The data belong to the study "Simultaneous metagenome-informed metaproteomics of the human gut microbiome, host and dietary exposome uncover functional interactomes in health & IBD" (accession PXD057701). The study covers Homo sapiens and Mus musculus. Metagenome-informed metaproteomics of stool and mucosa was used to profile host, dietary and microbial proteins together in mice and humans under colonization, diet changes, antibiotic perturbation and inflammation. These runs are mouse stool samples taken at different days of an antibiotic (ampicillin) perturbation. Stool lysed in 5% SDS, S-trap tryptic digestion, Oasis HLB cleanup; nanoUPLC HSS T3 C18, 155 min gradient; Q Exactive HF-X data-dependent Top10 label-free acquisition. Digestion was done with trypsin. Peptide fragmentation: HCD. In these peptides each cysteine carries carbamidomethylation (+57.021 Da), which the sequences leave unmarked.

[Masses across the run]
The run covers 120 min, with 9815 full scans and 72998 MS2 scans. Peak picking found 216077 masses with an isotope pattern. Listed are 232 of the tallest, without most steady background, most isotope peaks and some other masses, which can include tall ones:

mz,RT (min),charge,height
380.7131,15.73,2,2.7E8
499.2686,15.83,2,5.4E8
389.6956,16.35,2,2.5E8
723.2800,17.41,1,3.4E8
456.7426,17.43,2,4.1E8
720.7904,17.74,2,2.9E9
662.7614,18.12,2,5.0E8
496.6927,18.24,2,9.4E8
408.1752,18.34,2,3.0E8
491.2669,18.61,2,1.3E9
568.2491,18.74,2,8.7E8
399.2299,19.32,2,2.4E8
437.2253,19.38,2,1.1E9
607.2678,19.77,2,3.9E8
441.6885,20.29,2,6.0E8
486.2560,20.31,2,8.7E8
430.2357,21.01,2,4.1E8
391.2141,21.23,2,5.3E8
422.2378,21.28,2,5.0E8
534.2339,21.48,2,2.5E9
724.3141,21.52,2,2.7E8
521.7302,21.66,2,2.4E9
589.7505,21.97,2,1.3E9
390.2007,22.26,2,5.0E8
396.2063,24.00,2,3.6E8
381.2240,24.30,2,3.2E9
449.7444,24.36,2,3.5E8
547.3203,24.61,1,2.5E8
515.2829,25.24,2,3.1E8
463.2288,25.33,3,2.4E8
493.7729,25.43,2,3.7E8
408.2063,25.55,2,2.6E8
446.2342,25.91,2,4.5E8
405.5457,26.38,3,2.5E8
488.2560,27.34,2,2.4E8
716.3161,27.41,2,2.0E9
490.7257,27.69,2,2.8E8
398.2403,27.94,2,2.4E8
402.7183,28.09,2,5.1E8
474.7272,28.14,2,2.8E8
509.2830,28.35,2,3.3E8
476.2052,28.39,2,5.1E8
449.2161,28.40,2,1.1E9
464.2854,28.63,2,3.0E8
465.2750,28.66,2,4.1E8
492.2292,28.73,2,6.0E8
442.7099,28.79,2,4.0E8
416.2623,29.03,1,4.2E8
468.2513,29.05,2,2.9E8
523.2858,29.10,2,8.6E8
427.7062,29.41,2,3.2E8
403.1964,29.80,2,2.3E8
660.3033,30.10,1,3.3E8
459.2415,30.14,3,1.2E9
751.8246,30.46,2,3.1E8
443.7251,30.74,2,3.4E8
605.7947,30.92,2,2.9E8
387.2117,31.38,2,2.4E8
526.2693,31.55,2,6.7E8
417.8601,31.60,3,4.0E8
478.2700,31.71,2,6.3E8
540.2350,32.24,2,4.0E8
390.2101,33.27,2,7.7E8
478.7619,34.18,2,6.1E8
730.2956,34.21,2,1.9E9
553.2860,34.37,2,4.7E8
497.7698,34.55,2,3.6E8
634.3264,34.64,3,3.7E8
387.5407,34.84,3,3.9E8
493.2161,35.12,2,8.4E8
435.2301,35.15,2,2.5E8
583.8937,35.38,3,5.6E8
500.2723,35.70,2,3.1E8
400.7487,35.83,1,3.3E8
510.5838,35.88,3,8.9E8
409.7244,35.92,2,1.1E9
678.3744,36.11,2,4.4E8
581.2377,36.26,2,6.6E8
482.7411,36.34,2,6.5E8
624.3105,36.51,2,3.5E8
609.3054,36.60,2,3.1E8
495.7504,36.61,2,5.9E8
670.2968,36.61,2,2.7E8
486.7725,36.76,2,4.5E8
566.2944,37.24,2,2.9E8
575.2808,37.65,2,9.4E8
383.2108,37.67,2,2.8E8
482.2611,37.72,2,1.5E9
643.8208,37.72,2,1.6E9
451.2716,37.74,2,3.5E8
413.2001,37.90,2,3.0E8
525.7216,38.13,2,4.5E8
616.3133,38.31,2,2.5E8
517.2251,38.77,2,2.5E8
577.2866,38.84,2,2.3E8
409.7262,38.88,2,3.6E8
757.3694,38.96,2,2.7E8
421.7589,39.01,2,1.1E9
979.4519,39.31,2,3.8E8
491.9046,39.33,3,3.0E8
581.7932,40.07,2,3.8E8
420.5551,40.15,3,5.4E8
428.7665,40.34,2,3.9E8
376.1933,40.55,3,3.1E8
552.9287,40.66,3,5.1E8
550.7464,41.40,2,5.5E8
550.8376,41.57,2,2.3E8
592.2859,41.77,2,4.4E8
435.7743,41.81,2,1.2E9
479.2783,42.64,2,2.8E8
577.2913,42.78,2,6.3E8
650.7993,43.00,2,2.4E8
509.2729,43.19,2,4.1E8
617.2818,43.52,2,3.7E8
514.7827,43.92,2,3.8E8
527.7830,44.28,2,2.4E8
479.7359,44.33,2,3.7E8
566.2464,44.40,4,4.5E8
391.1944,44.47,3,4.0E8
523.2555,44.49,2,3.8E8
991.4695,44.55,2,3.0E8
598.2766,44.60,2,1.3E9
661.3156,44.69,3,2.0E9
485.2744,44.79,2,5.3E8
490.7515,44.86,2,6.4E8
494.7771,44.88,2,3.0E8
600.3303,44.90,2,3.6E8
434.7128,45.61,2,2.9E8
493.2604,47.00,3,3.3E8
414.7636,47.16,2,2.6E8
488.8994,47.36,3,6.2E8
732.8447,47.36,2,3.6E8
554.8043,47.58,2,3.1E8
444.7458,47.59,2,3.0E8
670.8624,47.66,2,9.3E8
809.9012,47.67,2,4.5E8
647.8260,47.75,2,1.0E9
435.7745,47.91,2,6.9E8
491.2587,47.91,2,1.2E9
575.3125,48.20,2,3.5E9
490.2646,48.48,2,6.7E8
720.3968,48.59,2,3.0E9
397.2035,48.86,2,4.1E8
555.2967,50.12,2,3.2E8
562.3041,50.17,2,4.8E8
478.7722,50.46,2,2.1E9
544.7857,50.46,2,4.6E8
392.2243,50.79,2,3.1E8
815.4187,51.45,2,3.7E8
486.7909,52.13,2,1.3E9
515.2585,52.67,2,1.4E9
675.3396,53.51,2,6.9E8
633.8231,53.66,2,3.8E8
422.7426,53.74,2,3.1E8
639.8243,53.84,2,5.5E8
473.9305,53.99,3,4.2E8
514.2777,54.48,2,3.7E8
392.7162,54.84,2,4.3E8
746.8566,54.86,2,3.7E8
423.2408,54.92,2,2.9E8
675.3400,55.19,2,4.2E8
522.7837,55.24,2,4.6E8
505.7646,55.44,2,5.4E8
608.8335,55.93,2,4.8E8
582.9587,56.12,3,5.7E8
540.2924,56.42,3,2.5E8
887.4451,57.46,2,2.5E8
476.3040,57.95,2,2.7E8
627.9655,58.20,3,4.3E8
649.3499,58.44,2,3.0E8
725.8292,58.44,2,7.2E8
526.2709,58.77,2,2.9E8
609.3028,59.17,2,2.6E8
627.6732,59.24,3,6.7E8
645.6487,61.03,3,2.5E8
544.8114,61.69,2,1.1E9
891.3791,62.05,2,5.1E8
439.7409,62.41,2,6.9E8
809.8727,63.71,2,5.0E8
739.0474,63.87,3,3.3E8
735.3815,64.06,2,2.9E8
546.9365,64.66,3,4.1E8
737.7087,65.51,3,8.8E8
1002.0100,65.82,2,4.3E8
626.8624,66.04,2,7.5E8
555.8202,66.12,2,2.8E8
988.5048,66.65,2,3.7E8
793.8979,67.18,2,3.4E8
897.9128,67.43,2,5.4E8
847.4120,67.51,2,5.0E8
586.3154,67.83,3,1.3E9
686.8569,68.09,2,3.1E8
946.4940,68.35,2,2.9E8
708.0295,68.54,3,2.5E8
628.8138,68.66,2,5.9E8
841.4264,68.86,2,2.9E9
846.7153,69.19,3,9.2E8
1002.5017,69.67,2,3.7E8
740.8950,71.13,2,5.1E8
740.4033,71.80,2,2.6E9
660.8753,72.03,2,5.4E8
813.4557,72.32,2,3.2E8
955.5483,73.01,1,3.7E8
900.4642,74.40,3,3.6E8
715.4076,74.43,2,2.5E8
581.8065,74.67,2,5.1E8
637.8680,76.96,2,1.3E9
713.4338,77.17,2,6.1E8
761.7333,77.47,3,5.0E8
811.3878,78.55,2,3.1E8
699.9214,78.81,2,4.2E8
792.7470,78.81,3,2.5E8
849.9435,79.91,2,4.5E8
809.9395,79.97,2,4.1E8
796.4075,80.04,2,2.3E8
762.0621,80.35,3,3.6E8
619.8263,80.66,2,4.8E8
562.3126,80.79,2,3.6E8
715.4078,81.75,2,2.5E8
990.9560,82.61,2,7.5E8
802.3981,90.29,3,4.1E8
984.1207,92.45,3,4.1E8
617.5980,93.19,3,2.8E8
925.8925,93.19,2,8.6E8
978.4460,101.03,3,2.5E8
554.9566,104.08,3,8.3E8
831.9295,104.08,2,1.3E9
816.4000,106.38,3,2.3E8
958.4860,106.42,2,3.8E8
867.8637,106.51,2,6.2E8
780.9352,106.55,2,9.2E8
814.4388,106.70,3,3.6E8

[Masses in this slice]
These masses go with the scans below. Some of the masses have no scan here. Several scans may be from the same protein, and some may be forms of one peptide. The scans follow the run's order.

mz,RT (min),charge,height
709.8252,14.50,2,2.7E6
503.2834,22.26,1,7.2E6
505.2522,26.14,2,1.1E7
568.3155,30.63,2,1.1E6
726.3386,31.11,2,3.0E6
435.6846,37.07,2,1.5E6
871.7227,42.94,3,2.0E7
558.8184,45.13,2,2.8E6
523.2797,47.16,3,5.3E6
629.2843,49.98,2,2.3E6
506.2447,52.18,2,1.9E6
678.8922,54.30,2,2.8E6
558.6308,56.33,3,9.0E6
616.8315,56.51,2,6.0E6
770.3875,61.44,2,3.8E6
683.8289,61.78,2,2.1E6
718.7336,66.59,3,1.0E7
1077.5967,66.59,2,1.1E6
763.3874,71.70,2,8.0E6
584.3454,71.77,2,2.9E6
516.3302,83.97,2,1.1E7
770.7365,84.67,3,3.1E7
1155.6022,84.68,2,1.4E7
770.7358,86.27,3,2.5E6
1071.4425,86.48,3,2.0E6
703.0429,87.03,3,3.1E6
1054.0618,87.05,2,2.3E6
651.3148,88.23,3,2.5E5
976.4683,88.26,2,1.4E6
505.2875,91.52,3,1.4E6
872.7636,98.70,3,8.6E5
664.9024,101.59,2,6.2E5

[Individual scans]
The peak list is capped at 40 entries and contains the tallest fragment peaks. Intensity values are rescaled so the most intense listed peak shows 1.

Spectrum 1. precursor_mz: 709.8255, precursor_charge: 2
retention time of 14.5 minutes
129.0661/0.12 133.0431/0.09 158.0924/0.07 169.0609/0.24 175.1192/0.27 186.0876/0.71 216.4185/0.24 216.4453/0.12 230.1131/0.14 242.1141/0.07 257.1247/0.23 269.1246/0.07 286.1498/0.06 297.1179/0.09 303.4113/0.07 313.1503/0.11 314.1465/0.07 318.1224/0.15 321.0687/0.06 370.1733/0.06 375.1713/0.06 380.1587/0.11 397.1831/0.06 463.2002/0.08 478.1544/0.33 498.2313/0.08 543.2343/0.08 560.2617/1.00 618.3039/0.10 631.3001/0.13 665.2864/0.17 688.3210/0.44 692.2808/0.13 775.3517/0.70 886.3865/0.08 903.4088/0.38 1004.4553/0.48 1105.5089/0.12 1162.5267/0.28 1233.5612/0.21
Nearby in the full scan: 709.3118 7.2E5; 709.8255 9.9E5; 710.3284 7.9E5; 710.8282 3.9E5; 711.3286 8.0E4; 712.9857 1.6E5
Proposed sequence: GQAGTTQSGAPCQR, probability 99%
Explained peaks: AG internal (129.0661), C(cam) immonium (133.0431), a2 (158.0924), b2-17 (169.0609), y1 (175.1192), b2 (186.0876), TQ internal (230.1131), b3 (257.1247), y2-17 (286.1498), b4-17 (297.1179), SGAP internal (313.1503), b4 (314.1465), b5-18 (397.1831), b6-18 (498.2313), y4-17 (543.2343), y4 (560.2617), y5 (631.3001), y6 (688.3210), y7 (775.3517), y8-17 (886.3865), y8 (903.4088), y9 (1004.4553), y10 (1105.5089), y11 (1162.5267), y12 (1233.5612)

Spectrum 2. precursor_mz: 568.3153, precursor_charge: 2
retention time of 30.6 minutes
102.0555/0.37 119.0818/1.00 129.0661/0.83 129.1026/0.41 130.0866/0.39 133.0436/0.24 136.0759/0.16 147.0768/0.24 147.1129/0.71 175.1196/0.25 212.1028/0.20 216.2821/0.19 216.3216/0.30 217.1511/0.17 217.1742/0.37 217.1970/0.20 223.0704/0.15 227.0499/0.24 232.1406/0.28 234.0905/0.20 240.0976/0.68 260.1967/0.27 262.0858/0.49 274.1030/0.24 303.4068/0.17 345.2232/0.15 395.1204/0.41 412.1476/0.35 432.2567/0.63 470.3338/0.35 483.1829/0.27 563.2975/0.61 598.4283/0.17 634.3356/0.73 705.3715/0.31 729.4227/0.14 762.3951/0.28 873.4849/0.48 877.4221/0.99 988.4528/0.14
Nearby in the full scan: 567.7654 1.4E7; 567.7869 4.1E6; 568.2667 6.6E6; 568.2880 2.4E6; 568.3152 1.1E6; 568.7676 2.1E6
Proposed sequence: not identified

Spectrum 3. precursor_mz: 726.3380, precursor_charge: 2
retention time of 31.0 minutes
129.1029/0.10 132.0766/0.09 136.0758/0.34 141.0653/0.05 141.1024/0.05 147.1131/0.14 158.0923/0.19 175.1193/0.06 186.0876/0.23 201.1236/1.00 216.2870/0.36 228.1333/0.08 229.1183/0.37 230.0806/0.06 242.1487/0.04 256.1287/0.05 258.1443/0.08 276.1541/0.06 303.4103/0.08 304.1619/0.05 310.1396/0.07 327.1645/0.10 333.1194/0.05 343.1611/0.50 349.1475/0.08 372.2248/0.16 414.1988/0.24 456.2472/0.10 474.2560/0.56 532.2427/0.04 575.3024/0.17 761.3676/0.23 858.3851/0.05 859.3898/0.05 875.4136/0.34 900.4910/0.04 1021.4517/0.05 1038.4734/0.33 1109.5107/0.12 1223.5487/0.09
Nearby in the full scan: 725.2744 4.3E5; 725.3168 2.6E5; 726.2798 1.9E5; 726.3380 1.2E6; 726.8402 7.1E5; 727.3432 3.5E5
Proposed sequence: DINAYNGETPTEK, probability 99%
Explained peaks: y1-18 (129.1029), Y immonium (136.0758), y1 (147.1131), NA-28 internal (158.0923), NA internal (186.0876), a2 (201.1236), IN internal (228.1333), b2 (229.1183), y2-18 (258.1443), y2 (276.1541), b3 (343.1611), b4 (414.1988), y4-18 (456.2472), y4 (474.2560), y5 (575.3024), y7 (761.3676), y8-17 (858.3851), y8-17+i (859.3898), y8 (875.4136), y9-17 (1021.4517), y9 (1038.4734), y10 (1109.5107), y11 (1223.5487)

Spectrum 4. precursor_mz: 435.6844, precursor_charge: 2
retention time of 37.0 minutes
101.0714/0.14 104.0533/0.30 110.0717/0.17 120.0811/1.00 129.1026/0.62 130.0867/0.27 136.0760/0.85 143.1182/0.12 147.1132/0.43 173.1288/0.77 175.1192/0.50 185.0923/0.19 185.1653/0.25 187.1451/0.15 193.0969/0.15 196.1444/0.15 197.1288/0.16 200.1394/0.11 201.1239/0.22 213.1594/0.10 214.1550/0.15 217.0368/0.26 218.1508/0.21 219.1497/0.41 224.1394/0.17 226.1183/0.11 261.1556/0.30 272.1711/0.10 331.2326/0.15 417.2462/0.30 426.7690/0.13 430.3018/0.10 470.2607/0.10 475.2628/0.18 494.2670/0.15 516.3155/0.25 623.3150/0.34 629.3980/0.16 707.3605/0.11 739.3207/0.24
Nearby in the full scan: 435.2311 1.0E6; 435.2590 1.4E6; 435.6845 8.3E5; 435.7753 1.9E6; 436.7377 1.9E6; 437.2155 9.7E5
Proposed sequence: MGNFMDR, probability 25%; else another sequence or form, probability 75%
Explained peaks: M immonium (104.0533), F immonium (120.0811), y1 (175.1192), y6 (739.3207)

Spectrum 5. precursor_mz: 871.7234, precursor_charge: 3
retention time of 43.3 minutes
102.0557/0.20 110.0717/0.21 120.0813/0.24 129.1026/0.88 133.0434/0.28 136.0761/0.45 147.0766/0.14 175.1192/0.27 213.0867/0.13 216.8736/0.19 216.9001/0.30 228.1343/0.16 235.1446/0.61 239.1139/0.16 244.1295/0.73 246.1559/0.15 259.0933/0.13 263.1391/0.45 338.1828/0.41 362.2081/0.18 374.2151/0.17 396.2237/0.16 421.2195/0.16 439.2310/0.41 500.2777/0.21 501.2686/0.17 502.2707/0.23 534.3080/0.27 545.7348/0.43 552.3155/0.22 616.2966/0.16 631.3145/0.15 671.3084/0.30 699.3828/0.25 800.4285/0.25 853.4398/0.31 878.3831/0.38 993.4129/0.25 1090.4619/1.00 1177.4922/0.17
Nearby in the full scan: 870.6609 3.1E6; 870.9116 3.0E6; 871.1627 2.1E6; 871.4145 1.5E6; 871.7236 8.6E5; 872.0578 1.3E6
Proposed sequence: YVVISHTAGSFCNSPDSCEQQAR, probability 99%
Explained peaks: E immonium (102.0557), H immonium (110.0717), F immonium (120.0813), C(cam) immonium (133.0434), Y immonium (136.0761), y1 (175.1192), PD internal (213.0867), a2 (235.1446), HT internal (239.1139), y2 (246.1559), b2 (263.1391), ISH internal (338.1828), b3 (362.2081), y3 (374.2151), ISHT internal (439.2310), y4 (502.2707), y9^2 (545.7348), y5 (631.3145), b6 (699.3828), b7 (800.4285), y7 (878.3831), y8 (993.4129), y9 (1090.4619), y10 (1177.4922)

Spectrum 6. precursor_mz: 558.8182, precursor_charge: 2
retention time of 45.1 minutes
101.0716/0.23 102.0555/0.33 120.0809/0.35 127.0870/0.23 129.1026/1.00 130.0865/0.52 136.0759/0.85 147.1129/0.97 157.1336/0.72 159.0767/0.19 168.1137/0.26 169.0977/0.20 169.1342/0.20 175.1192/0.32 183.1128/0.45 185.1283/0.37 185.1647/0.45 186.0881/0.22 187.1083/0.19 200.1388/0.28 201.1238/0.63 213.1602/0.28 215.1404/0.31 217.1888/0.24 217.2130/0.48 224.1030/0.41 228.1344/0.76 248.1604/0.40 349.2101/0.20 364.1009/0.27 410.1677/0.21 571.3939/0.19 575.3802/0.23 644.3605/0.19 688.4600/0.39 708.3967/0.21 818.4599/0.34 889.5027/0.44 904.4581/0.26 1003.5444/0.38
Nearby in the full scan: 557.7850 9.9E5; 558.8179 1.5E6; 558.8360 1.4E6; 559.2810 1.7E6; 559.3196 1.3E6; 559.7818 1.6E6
Proposed sequence: INAGSTVDVLK, probability 90%
Explained peaks: y1-18 (129.1026), y1-17 (130.0865), y1 (147.1129), a2 (200.1388), b2 (228.1344), y8 (818.4599), y9 (889.5027), y10 (1003.5444)

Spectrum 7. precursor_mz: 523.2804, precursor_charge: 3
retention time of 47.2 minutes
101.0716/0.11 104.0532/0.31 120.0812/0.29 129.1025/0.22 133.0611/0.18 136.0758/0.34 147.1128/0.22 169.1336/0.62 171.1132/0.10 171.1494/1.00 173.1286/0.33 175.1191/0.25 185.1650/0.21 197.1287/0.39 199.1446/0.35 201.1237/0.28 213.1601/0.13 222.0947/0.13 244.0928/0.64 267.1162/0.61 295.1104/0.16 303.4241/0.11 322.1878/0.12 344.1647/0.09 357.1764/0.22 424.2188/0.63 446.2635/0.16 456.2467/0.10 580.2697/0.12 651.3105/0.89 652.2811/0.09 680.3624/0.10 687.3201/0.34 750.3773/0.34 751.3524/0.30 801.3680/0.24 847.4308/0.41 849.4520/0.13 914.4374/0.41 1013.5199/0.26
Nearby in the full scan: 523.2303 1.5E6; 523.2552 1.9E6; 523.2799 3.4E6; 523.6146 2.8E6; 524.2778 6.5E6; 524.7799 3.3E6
Proposed sequence: VVDQIVINPHYDR, probability 99%
Explained peaks: Q immonium (101.0716), Y immonium (136.0758), a2 (171.1494), y1 (175.1191), b2 (199.1446), y5^2 (344.1647), DQI internal (357.1764), b4-18 (424.2188), VDQI internal (456.2467), y5 (687.3201), y6 (801.3680), y8 (1013.5199)
Probable second peptide in the scan: LSPVAEEFR (2+, m/z 524.28): b2 (201.1237), y2 (322.1878), y4 (580.2697), y5 (651.3105), y6 (750.3773), y7 (847.4308)

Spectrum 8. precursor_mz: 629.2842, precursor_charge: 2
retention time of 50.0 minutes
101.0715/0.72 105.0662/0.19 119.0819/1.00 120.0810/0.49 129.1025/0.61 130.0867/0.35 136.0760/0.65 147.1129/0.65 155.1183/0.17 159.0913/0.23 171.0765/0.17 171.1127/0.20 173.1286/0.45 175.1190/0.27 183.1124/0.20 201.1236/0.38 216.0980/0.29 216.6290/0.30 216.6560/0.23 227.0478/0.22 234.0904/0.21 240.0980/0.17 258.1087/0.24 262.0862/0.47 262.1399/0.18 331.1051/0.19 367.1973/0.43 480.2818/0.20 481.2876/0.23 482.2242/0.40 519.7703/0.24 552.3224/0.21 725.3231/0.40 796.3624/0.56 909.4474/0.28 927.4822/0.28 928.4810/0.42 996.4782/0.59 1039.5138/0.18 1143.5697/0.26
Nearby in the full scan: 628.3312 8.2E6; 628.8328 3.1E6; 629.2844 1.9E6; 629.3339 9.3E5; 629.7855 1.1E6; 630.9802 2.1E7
Proposed sequence: TCSIAGWGYDK, probability 99%
Explained peaks: y1-18 (129.1025), y1-17 (130.0867), Y immonium (136.0760), y1 (147.1129), W immonium (159.0913), a2 (234.0904), b2 (262.0862), y2 (262.1399), b3-18 (331.1051), y4 (482.2242), y6 (725.3231), y7 (796.3624), y8 (909.4474), y9 (996.4782)

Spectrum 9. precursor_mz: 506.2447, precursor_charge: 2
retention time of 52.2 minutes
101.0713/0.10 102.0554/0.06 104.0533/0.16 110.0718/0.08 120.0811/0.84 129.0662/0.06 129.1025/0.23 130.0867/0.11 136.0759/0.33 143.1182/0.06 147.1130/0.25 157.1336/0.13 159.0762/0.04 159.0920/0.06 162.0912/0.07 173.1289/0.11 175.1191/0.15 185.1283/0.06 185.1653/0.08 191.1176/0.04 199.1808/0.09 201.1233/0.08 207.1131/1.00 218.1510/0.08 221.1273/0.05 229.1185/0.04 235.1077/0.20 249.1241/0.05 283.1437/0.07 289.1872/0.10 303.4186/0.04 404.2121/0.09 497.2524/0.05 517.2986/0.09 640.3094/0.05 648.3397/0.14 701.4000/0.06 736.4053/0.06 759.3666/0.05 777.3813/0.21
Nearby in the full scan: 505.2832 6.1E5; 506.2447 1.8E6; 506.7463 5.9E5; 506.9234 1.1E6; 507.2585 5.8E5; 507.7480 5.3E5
Proposed sequence: SFEMLDAAK, probability 99%
Explained peaks: E immonium (102.0554), M immonium (104.0533), F immonium (120.0811), y1-18 (129.1025), y1-17 (130.0867), y1 (147.1130), y2-17 (201.1233), a2 (207.1131), y2 (218.1510), LD internal (229.1185), b2 (235.1077), y3 (289.1872), y4 (404.2121), y5 (517.2986), y6 (648.3397), y7-18 (759.3666), y7 (777.3813)

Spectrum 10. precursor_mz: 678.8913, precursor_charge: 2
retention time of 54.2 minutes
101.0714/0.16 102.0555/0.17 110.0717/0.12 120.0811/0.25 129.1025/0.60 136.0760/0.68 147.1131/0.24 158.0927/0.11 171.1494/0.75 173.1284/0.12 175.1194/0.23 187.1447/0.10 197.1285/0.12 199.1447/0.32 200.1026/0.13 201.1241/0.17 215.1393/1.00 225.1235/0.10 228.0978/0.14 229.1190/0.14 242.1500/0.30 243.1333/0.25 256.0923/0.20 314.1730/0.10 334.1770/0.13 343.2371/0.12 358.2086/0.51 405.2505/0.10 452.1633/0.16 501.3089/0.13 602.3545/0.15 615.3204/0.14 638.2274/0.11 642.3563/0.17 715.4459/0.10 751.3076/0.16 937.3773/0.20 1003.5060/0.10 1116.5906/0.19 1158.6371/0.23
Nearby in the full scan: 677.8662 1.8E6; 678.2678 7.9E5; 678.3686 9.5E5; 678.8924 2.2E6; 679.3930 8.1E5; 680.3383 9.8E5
Proposed sequence: VVDSLQLTGTKPV, probability 99%
Explained peaks: Q immonium (101.0714), a2 (171.1494), y2-18 (197.1285), b2 (199.1447), y2 (215.1393), b3 (314.1730), y3 (343.2371), y5 (501.3089), y6 (602.3545), b6 (642.3563), y7 (715.4459), y11 (1158.6371)

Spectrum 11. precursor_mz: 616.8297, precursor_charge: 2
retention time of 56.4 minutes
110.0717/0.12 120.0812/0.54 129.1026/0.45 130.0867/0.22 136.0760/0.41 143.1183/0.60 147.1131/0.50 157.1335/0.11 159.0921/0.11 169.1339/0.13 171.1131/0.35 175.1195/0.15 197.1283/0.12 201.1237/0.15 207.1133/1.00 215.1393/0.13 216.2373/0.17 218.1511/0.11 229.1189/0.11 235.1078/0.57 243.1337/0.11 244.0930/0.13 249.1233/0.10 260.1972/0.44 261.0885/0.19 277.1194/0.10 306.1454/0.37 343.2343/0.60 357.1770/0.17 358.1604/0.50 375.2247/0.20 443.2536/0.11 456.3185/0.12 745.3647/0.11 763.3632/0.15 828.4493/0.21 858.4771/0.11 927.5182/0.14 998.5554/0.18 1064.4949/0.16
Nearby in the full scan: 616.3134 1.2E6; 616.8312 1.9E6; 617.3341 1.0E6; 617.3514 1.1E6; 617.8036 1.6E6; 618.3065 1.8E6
Proposed sequence: SFAVEQDIPVK, probability 99%
Explained peaks: F immonium (120.0812), y1-18 (129.1026), y1-17 (130.0867), AV-28 internal (143.1183), y1 (147.1131), PV-28 internal (169.1339), AV internal (171.1131), PV internal (197.1283), VE-28 internal (201.1237), a2 (207.1133), VE internal (229.1189), b2 (235.1078), QD internal (244.0930), b3 (306.1454), y3 (343.2343), VEQ internal (357.1770), y4 (456.3185), y7 (828.4493), y8 (927.5182), y9 (998.5554)

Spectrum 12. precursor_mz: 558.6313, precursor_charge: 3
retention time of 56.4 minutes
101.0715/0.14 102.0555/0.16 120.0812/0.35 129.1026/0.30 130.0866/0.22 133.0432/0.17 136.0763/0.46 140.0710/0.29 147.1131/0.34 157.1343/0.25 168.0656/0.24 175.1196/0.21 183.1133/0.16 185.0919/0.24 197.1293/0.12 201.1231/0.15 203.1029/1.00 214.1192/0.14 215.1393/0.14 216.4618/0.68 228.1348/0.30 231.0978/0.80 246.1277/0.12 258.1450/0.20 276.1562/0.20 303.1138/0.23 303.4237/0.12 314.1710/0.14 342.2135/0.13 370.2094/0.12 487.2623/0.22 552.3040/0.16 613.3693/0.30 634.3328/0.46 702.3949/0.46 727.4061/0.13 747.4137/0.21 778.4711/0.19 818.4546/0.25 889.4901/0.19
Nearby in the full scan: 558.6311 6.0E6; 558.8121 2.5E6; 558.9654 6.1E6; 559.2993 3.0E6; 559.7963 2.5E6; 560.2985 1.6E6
Proposed sequence: TEVNTN[Deamidated]HVLIYIEK, probability 50%; else TEVN[Deamidated]TNHVLIYIEK, probability 35%; else another sequence or form, probability 15%
Explained peaks for the leading candidate: E immonium (102.0555), y1-18 (129.1026), y1-17 (130.0866), Y immonium (136.0763), y1 (147.1131), a2 (203.1029), b2 (231.0978), y2-18 (258.1450), y2 (276.1562), y4 (552.3040), y6 (778.4711)

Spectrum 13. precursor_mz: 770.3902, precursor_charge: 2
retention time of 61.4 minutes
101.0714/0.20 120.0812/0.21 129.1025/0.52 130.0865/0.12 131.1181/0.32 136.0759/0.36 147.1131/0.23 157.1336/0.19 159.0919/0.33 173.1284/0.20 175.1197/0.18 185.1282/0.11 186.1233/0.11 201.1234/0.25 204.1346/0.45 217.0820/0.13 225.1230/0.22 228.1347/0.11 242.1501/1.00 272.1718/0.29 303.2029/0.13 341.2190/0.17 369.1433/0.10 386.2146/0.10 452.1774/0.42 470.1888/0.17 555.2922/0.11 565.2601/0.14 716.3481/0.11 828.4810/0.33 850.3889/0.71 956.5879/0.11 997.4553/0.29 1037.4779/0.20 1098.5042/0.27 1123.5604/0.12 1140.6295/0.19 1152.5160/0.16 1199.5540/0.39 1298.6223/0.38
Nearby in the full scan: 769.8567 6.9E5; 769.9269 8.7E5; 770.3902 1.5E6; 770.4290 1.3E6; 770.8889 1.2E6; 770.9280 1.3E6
Proposed sequence: IQVTTFPCYTGPR, probability 99%
Explained peaks: Q immonium (101.0714), F immonium (120.0812), Y immonium (136.0759), VT-28 internal (173.1284), y1 (175.1197), VT internal (201.1234), b2-17 (225.1230), QV internal (228.1347), b2 (242.1501), y2 (272.1718), b3 (341.2190), y7 (850.3889), y8 (997.4553), y9 (1098.5042), y10 (1199.5540), y11 (1298.6223)

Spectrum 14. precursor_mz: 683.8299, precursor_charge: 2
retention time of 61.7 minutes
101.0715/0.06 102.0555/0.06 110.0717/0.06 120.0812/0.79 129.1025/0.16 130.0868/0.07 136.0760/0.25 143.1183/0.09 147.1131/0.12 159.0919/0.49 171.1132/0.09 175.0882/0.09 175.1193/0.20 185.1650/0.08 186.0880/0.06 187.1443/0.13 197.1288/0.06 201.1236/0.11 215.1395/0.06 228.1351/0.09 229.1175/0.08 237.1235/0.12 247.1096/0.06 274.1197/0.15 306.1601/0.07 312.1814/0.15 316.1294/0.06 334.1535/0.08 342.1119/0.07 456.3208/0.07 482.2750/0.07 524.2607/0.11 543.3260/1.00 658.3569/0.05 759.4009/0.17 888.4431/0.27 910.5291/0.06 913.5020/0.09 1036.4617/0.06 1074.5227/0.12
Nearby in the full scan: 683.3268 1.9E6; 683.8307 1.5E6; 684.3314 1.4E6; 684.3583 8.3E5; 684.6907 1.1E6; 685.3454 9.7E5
Proposed sequence: GSFWETDPGTIR at M+1, probability 99%
Explained peaks: E immonium (102.0555), F immonium (120.0812), W immonium (159.0919), y1 (175.1193), TI-28 internal (187.1443), TI-18 internal (197.1288), TI internal (215.1395), b3-18 (274.1197), FW-28 internal (306.1601), WE internal (316.1294), FW internal (334.1535), y5 (543.3260), y6 (658.3569), y7 (759.4009), y8 (888.4431), y9 (1074.5227)

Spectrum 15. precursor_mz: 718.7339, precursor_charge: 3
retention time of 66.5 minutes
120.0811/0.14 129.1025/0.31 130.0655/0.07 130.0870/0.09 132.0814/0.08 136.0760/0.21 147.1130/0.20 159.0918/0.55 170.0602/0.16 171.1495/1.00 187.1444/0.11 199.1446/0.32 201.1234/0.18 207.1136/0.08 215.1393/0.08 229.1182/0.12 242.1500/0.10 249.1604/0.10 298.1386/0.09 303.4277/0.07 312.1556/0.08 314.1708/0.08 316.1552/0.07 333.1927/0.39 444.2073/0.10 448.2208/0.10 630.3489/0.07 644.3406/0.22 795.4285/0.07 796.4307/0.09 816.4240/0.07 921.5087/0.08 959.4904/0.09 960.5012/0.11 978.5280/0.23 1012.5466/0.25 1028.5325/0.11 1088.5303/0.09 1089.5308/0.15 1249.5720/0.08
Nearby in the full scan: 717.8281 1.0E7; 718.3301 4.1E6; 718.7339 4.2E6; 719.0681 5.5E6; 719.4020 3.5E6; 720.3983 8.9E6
Against scan 10, the neutral mass is about 797.41 Da heavier. Shared peaks include scan 10's b2 and b3. Shifted by that mass: that scan's y2 to 1012.5466 (y9 here).
Proposed sequence: VVDSLQLTGTKPVATPVDWK, probability 90%
Explained peaks: y1-18 (129.1025), y1-17 (130.0870), y1 (147.1130), W immonium (159.0918), a2 (171.1495), LT-28 internal (187.1444), b2 (199.1446), SL internal (201.1234), LT internal (215.1393), LQ internal (242.1500), PVD internal (312.1556), b3 (314.1708), y2 (333.1927), DSLQ internal (444.2073), y3 (448.2208), y5 (644.3406), y7 (816.4240), y18^2 (978.5280), y9 (1012.5466)

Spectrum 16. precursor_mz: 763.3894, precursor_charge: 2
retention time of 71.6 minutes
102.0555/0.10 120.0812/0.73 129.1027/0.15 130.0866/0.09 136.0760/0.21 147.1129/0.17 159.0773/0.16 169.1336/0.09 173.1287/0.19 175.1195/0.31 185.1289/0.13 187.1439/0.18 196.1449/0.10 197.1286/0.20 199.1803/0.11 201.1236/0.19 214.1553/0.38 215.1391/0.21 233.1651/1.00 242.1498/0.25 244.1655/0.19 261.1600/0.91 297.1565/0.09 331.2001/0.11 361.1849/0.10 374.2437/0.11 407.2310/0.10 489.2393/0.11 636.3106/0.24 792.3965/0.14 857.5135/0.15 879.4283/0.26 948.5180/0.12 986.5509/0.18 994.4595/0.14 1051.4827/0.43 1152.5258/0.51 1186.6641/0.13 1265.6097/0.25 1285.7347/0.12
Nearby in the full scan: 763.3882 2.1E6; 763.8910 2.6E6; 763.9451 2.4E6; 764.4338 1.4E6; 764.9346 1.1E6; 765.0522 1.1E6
Proposed sequence: FLLTGDSGVFQADR, probability 99%
Explained peaks: F immonium (120.0812), TG internal (159.0773), y1 (175.1195), LT-28 internal (187.1439), LT-18 internal (197.1286), LT internal (215.1391), a2 (233.1651), b2 (261.1600), y3 (361.1849), b3 (374.2437), y4 (489.2393), y5 (636.3106), y7 (792.3965), y8 (879.4283), y9 (994.4595), y10 (1051.4827), y11 (1152.5258), y12 (1265.6097)
Probable second peptide in the scan: QIVTVEGGLSVISPK (2+, m/z 763.94): y1 (147.1129), b2 (242.1498), y2 (244.1655), y3 (331.2001), y9 (857.5135), y10 (986.5509), y12 (1186.6641), y13 (1285.7347)

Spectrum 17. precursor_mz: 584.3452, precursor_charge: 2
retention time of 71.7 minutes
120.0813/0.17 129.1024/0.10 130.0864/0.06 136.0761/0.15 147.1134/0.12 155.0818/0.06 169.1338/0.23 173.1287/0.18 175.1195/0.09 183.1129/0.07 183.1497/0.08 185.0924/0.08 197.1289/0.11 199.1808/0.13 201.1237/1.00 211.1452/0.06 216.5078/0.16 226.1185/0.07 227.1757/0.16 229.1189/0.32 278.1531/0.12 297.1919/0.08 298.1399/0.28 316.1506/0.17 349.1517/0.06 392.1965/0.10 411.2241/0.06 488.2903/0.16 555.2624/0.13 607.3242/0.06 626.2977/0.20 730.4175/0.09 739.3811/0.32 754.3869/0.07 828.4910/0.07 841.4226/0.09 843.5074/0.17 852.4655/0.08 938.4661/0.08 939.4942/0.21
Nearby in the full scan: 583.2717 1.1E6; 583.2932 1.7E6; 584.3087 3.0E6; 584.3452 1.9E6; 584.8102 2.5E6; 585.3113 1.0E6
Proposed sequence: unassigned

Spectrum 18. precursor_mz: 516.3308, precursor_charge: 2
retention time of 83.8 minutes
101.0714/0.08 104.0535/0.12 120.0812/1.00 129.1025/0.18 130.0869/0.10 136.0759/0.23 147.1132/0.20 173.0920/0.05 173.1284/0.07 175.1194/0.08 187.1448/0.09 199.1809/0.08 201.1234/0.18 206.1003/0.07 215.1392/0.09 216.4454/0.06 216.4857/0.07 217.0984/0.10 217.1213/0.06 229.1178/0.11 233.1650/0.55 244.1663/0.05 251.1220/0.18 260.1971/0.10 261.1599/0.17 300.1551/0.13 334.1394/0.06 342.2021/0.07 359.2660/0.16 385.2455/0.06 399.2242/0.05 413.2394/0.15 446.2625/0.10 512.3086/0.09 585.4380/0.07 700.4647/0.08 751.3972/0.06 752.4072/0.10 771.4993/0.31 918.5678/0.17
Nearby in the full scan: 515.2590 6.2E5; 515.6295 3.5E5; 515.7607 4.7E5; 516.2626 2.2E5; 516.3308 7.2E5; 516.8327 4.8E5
Proposed sequence: IFADLIVLK, probability 99%
Explained peaks: F immonium (120.0812), y1-18 (129.1025), y1-17 (130.0869), y1 (147.1132), DL-28 internal (201.1234), DL internal (229.1178), a2 (233.1650), y2 (260.1971), b2 (261.1599), ADL internal (300.1551), FAD internal (334.1394), DLI internal (342.2021), y3 (359.2660), ADLI internal (413.2394), y5 (585.4380), y6 (700.4647), y7 (771.4993), y8 (918.5678)

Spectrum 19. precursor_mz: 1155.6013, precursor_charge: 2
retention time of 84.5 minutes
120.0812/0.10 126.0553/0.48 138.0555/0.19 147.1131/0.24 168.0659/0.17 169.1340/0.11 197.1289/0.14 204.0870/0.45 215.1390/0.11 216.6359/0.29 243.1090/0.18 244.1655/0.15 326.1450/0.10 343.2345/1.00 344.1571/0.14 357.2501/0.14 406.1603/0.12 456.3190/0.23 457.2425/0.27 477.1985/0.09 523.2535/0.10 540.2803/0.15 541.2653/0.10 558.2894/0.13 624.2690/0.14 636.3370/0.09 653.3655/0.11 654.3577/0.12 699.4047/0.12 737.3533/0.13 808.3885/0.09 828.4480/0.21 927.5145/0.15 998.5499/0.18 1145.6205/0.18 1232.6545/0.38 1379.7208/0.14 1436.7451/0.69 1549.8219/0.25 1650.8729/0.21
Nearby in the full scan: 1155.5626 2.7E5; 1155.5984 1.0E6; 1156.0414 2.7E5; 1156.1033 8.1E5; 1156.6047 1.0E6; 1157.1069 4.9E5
Proposed sequence: no reliable match

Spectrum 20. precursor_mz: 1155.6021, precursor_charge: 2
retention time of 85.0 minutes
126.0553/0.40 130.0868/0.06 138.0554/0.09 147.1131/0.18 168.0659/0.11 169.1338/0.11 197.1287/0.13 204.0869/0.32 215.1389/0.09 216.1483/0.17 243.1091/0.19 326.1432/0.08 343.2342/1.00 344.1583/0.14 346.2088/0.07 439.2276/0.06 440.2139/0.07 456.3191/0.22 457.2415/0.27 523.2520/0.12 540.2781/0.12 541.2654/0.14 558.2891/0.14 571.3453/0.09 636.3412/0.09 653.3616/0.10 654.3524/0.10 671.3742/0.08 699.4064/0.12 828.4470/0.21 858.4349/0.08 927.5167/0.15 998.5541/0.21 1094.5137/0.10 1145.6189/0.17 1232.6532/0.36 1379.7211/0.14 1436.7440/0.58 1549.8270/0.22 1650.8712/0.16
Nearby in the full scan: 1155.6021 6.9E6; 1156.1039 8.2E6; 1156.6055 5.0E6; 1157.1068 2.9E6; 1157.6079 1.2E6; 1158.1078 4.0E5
Proposed sequence: unidentified

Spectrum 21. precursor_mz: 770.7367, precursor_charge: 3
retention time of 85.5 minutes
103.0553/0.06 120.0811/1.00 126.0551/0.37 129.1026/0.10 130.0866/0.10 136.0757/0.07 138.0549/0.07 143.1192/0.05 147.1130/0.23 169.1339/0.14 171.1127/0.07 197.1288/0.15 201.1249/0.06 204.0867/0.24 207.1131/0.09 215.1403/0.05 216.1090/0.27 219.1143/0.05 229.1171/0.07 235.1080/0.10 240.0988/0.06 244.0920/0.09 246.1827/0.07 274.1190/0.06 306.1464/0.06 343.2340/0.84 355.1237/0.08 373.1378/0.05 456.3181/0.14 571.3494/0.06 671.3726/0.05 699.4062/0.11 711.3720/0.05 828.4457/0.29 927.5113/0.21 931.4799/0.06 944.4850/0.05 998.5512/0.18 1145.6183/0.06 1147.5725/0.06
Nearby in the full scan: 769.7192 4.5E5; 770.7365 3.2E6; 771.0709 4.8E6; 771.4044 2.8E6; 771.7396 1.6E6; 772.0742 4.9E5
Proposed sequence: LTN[HexNAc]QTLGFSFAVEQDIPVK, probability 45%; else LTNQTLGFS[HexNAc]FAVEQDIPVK, probability 40%; else another sequence or form, probability 15%
Explained peaks for the leading candidate: F immonium (120.0811), y1-18 (129.1026), y1-17 (130.0866), LG-28 internal (143.1192), y1 (147.1130), LG internal (171.1127), b2-18 (197.1288), VE-28 internal (201.1249), FS-28 internal (207.1131), b2 (215.1403), FA internal (219.1143), VE internal (229.1171), FS internal (235.1080), QD internal (244.0920), y2 (246.1827), SFA internal (306.1464), y3 (343.2340), EQD-18 internal (355.1237), EQD internal (373.1378), y4 (456.3181), y5 (571.3494), y6 (699.4062), y7 (828.4457), y8 (927.5113), b7 (931.4799), y9 (998.5512), y10 (1145.6183), b9-18 (1147.5725)

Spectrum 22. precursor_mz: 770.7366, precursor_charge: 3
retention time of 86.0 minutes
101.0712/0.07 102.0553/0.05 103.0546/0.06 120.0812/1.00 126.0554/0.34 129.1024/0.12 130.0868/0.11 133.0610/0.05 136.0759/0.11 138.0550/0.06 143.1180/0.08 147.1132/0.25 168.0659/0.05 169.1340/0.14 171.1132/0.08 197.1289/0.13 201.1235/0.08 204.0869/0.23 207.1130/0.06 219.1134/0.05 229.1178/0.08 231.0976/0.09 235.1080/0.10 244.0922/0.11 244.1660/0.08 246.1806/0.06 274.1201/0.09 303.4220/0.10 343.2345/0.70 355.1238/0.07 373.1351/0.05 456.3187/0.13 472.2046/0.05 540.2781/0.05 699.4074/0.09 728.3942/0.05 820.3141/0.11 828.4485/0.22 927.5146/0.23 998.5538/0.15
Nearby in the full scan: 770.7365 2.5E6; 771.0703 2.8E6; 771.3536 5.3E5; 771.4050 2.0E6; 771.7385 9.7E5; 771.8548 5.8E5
Proposed sequence: LTNQTLGFS[HexNAc]FAVEQDIPVK, probability 40%; else another sequence or form, probability 60%
Explained peaks: Q immonium (101.0712), E immonium (102.0553), F immonium (120.0812), y1-18 (129.1024), y1-17 (130.0868), LG-28 internal (143.1180), y1 (147.1132), LG internal (171.1132), b2-18 (197.1289), VE-28 internal (201.1235), FA internal (219.1134), VE internal (229.1178), QD internal (244.0922), y2 (246.1806), y3 (343.2345), EQD-18 internal (355.1238), EQD internal (373.1351), y4 (456.3187), VEQD internal (472.2046), b5-18 (540.2781), y6 (699.4074), b7 (728.3942), y7 (828.4485), y8 (927.5146), y9 (998.5538)

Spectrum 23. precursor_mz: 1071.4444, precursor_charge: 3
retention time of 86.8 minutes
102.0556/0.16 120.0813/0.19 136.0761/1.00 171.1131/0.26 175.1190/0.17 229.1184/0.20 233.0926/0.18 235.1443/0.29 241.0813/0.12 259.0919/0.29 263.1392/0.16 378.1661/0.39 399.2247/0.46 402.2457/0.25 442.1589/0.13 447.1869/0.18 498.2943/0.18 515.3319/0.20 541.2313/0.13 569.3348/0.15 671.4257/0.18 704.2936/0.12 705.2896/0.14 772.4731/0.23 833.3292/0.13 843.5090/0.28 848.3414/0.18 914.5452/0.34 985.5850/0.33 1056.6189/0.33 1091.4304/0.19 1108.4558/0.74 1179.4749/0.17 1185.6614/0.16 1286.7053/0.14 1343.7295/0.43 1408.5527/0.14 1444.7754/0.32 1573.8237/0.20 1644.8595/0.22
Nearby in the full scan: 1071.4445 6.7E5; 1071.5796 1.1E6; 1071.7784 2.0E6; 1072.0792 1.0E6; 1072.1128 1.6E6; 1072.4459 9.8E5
Proposed sequence: VYDYYETDEFTVEEYSAPFSDGSEQGNA, probability 90%
Explained peaks: E immonium (102.0556), F immonium (120.0813), Y immonium (136.0761), a2 (235.1443), b2 (263.1392), b3 (378.1661), YDY internal (442.1589), PFSD internal (447.1869), b4 (541.2313), b5 (704.2936), b6 (833.3292), y11-17 (1091.4304), y11 (1108.4558), b11-18 (1408.5527)
Probable second peptide in the scan: AVLDVAETGTEAAAATGVIGGIR (2+, m/z 1071.58): b2 (171.1131), y1 (175.1190), b4 (399.2247), y4 (402.2457), b5 (498.2943), y5 (515.3319), y8 (772.4731), y9 (843.5090), y10 (914.5452), y11 (985.5850), y12 (1056.6189), y13 (1185.6614), y14 (1286.7053), y15 (1343.7295), y16 (1444.7754), y17 (1573.8237), y18 (1644.8595)

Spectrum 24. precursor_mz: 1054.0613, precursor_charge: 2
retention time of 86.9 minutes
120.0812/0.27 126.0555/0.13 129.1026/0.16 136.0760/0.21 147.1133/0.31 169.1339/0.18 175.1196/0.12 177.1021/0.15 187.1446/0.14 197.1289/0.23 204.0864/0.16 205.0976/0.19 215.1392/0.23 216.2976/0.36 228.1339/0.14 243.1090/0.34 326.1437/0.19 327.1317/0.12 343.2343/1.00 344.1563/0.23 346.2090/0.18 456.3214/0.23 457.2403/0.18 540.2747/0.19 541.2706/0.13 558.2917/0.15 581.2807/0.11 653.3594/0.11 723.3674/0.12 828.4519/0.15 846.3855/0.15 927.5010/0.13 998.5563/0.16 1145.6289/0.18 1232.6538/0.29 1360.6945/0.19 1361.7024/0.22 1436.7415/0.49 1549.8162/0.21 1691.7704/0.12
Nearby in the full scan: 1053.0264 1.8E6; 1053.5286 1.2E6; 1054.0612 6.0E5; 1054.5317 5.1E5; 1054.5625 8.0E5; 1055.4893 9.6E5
Against scan 11, the neutral mass is about 874.46 Da heavier. The peaks in common include that scan's y1, y3, y4, y7, y8 and y9.
Proposed sequence: LTNQTLGFSFAVEQDIPVK, probability 99%
Explained peaks: F immonium (120.0812), y1-18 (129.1026), y1 (147.1133), GF-28 internal (177.1021), a2 (187.1446), b2-18 (197.1289), GF internal (205.0976), b2 (215.1392), NQ internal (243.1090), TNQ-18 internal (326.1437), y3 (343.2343), TNQ internal (344.1563), y4 (456.3214), b4 (457.2403), b5-18 (540.2747), b5-17 (541.2706), b5 (558.2917), b6-18 (653.3594), y7 (828.4519), y8 (927.5010), y9 (998.5563), y10 (1145.6289), y11 (1232.6538), y12-18 (1361.7024), y13 (1436.7415), y14 (1549.8162)

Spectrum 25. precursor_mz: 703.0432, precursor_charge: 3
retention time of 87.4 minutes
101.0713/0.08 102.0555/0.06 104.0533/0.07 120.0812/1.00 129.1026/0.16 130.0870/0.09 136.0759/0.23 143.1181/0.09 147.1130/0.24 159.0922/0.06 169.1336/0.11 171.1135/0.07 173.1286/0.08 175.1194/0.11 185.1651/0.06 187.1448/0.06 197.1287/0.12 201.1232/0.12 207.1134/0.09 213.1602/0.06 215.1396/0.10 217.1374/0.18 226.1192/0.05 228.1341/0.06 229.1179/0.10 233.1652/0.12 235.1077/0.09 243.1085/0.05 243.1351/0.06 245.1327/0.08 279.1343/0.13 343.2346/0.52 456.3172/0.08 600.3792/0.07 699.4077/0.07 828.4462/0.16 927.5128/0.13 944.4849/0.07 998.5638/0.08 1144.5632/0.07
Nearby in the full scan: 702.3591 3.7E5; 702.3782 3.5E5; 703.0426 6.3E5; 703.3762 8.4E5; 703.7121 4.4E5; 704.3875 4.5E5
Same neutral mass as scan 24, in a different charge state. Recurring here: scan 24's b2, y1, y3, y4, y7, y8 and y9.
Proposed sequence: LTNQTLGFSFAVEQDIPVK, probability 90%
Explained peaks: Q immonium (101.0713), E immonium (102.0555), F immonium (120.0812), y1-18 (129.1026), y1-17 (130.0870), LG-28 internal (143.1181), y1 (147.1130), LG internal (171.1135), a2 (187.1448), b2-18 (197.1287), VE-28 internal (201.1232), FS-28 internal (207.1134), b2 (215.1396), VE internal (229.1179), FS internal (235.1077), NQ internal (243.1085), y3 (343.2346), y4 (456.3172), y6 (699.4077), y7 (828.4462), y8 (927.5128), b9-18 (944.4849), y9 (998.5638)

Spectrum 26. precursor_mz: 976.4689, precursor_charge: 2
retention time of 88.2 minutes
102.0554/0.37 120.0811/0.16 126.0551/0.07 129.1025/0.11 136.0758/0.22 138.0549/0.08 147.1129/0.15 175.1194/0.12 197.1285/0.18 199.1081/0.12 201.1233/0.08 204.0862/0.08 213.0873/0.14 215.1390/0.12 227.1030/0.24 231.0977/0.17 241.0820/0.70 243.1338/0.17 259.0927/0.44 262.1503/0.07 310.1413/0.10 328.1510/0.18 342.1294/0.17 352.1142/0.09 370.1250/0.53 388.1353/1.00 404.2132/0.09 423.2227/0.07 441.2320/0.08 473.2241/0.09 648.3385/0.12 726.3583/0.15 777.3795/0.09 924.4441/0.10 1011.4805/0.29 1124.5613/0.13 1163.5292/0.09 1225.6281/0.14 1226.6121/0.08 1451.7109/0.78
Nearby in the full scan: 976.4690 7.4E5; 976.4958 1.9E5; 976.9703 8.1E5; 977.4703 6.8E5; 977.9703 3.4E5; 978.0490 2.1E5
Relative to scan 9, the neutral mass is about 940.45 Da heavier. The peaks in common include scan 9's y1, y4, y6 and y7.
Proposed sequence: EEEIPETISFEMLDAAK, probability 99%
Explained peaks: a1 (102.0554), F immonium (120.0811), y1-18 (129.1025), y1 (147.1129), TI-18 internal (197.1285), PE-28 internal (199.1081), y2-17 (201.1233), TI internal (215.1390), PE internal (227.1030), a2 (231.0977), b2-18 (241.0820), EI internal (243.1338), b2 (259.0927), PET-18 internal (310.1413), PET internal (328.1510), b3-18 (370.1250), b3 (388.1353), y4 (404.2132), IPET internal (441.2320), y6 (648.3385), y13^2 (726.3583), y7 (777.3795), y8 (924.4441), y9 (1011.4805), y10 (1124.5613), y13 (1451.7109)

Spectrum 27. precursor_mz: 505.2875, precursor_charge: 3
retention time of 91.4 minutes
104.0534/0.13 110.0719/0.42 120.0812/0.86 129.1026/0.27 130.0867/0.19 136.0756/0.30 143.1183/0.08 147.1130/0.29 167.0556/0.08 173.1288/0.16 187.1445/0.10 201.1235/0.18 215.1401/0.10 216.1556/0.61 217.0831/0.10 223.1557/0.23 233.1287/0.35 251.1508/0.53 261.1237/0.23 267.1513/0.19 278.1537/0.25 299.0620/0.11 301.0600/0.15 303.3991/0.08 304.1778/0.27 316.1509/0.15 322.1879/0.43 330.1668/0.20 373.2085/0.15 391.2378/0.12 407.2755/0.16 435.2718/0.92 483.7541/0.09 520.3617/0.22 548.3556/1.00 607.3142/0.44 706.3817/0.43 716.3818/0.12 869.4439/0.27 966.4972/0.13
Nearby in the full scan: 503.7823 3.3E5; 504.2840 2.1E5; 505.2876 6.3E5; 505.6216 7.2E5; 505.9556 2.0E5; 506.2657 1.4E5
Proposed sequence: unknown

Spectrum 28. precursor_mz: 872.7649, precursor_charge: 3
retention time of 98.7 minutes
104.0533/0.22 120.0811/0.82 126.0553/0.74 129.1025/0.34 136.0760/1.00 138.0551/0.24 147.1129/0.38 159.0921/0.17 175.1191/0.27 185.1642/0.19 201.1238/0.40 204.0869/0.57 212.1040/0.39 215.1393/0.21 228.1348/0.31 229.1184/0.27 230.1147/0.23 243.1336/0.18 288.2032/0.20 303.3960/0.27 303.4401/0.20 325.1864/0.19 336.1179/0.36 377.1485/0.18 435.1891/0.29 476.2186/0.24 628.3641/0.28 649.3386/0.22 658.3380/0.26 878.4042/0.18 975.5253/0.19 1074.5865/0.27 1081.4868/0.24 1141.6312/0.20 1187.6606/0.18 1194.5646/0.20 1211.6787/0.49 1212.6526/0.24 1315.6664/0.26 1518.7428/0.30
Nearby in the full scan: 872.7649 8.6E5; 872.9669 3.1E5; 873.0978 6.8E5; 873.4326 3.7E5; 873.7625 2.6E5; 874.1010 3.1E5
Proposed sequence: TQM[Oxidation]VFFNLTPNLIN[HexNAc]DTMELR, probability 20%; else TQM[Oxidation]VFFN[HexNAc]LTPNLINDTMELR, probability 15%; else another sequence or form, probability 65%
Explained peaks for the leading candidate: M immonium (104.0533), F immonium (120.0811), y1 (175.1191), b2-18 (212.1040), b2 (230.1147), y2 (288.2032), PNL internal (325.1864), b3 (377.1485), b4 (476.2186), y5 (649.3386), NLIN[HexNAc] internal (658.3380), y7 (1081.4868), y8 (1194.5646), y11 (1518.7428)

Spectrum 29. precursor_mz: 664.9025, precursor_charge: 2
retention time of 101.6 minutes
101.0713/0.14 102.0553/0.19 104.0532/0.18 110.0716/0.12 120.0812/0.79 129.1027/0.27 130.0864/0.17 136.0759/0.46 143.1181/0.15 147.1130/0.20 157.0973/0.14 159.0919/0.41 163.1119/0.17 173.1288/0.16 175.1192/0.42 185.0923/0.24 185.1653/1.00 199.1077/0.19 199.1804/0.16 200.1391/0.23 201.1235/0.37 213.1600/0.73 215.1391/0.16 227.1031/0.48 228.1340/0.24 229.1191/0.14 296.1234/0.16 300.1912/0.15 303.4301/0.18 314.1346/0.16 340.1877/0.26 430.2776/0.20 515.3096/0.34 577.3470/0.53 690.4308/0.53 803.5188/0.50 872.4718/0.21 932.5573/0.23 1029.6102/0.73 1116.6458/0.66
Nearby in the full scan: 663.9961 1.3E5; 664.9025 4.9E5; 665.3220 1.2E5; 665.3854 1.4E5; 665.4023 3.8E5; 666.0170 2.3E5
Proposed sequence: VLSPELLFALAR, probability 99%
Explained peaks: E immonium (102.0553), F immonium (120.0812), SP-28 internal (157.0973), LS-28 internal (173.1288), y1 (175.1192), SP internal (185.0923), a2 (185.1653), PE-28 internal (199.1077), LS internal (201.1235), b2 (213.1600), PE internal (227.1031), SPE-18 internal (296.1234), b3 (300.1912), SPE internal (314.1346), PEL internal (340.1877), y4 (430.2776), y9^2 (515.3096), y5 (577.3470), y6 (690.4308), y7 (803.5188), y8 (932.5573), y9 (1029.6102), y10 (1116.6458)

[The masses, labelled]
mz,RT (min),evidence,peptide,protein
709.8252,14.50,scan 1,GQAGTTQSGAPCQR,F12
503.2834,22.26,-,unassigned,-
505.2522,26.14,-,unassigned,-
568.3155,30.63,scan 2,unassigned,-
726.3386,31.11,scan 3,DINAYNGETPTEK,Prdx6
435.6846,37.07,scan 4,MGNFMDR (only a guess),"Pglyrp1, if the peptide is right"
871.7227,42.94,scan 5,YVVISHTAGSFCNSPDSCEQQAR,Pglyrp1
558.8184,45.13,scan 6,INAGSTVDVLK,Tmprss15
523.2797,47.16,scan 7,VVDQIVINPHYDR,Tmprss15
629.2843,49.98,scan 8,TCSIAGWGYDK,Tmprss15
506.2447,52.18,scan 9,SFEMLDAAK,Fam162a
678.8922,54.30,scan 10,VVDSLQLTGTKPV,Prdx6
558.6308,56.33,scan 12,TEVNTN[Deamidated]HVLIYIEK (site uncertain),Pzp
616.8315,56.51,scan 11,SFAVEQDIPVK,Pzp
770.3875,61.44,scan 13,IQVTTFPCYTGPR,Tmprss15
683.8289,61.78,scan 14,GSFWETDPGTIR at M+1,Tmprss15
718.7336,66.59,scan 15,VVDSLQLTGTKPVATPVDWK,Prdx6
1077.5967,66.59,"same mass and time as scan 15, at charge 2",VVDSLQLTGTKPVATPVDWK,Prdx6
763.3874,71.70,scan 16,FLLTGDSGVFQADR,Tmprss15
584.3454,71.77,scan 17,unassigned,-
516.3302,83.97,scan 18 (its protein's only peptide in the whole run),IFADLIVLK,Orm2 (rests on one peptide)
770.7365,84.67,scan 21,LTN[HexNAc]QTLGFSFAVEQDIPVK (site uncertain),Pzp
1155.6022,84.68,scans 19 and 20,unassigned,-
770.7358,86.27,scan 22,LTNQTLGFS[HexNAc]FAVEQDIPVK (only a guess),"Pzp, if the peptide is right"
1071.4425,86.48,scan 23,VYDYYETDEFTVEEYSAPFSDGSEQGNA,Pzp
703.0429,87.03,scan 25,LTNQTLGFSFAVEQDIPVK,Pzp
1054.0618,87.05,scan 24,LTNQTLGFSFAVEQDIPVK,Pzp
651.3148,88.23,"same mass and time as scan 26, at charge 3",EEEIPETISFEMLDAAK,Fam162a
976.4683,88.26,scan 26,EEEIPETISFEMLDAAK,Fam162a
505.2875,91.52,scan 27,unassigned,-
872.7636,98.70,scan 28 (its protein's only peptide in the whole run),TQM[Oxidation]VFFNLTPNLIN[HexNAc]DTMELR (only a guess),"Orm2, if the peptide is right (rests on one peptide)"
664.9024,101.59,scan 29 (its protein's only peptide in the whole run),VLSPELLFALAR,Fuom (rests on one peptide)

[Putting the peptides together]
- Scans 3, 10 and 15: 3 peptides of Peroxiredoxin-6 (Prdx6, O08709, Mus musculus). These scans cover residues 85-97 and 163-182 of its 224 residues.
- Scans 6, 7, 8, 13, 14 and 16: 6 peptides of Enteropeptidase (Tmprss15, P97435, Mus musculus). These scans cover residues 274-287, 339-350, 414-426, 907-919 and 958-979 of its 1069 residues.
- Scans 9 and 26: 2 peptides of Protein FAM162A (Fam162a, Q9D6U8, Mus musculus). These scans cover residues 81-97 of its 155 residues.
- Scans 11, 12, 21, 23, 24 and 25: 4 peptides of Pregnancy zone protein (Pzp, Q61838, Mus musculus). These scans cover residues 1427-1459 and 1468-1495 of its 1495 residues. Scan 22 may belong here too.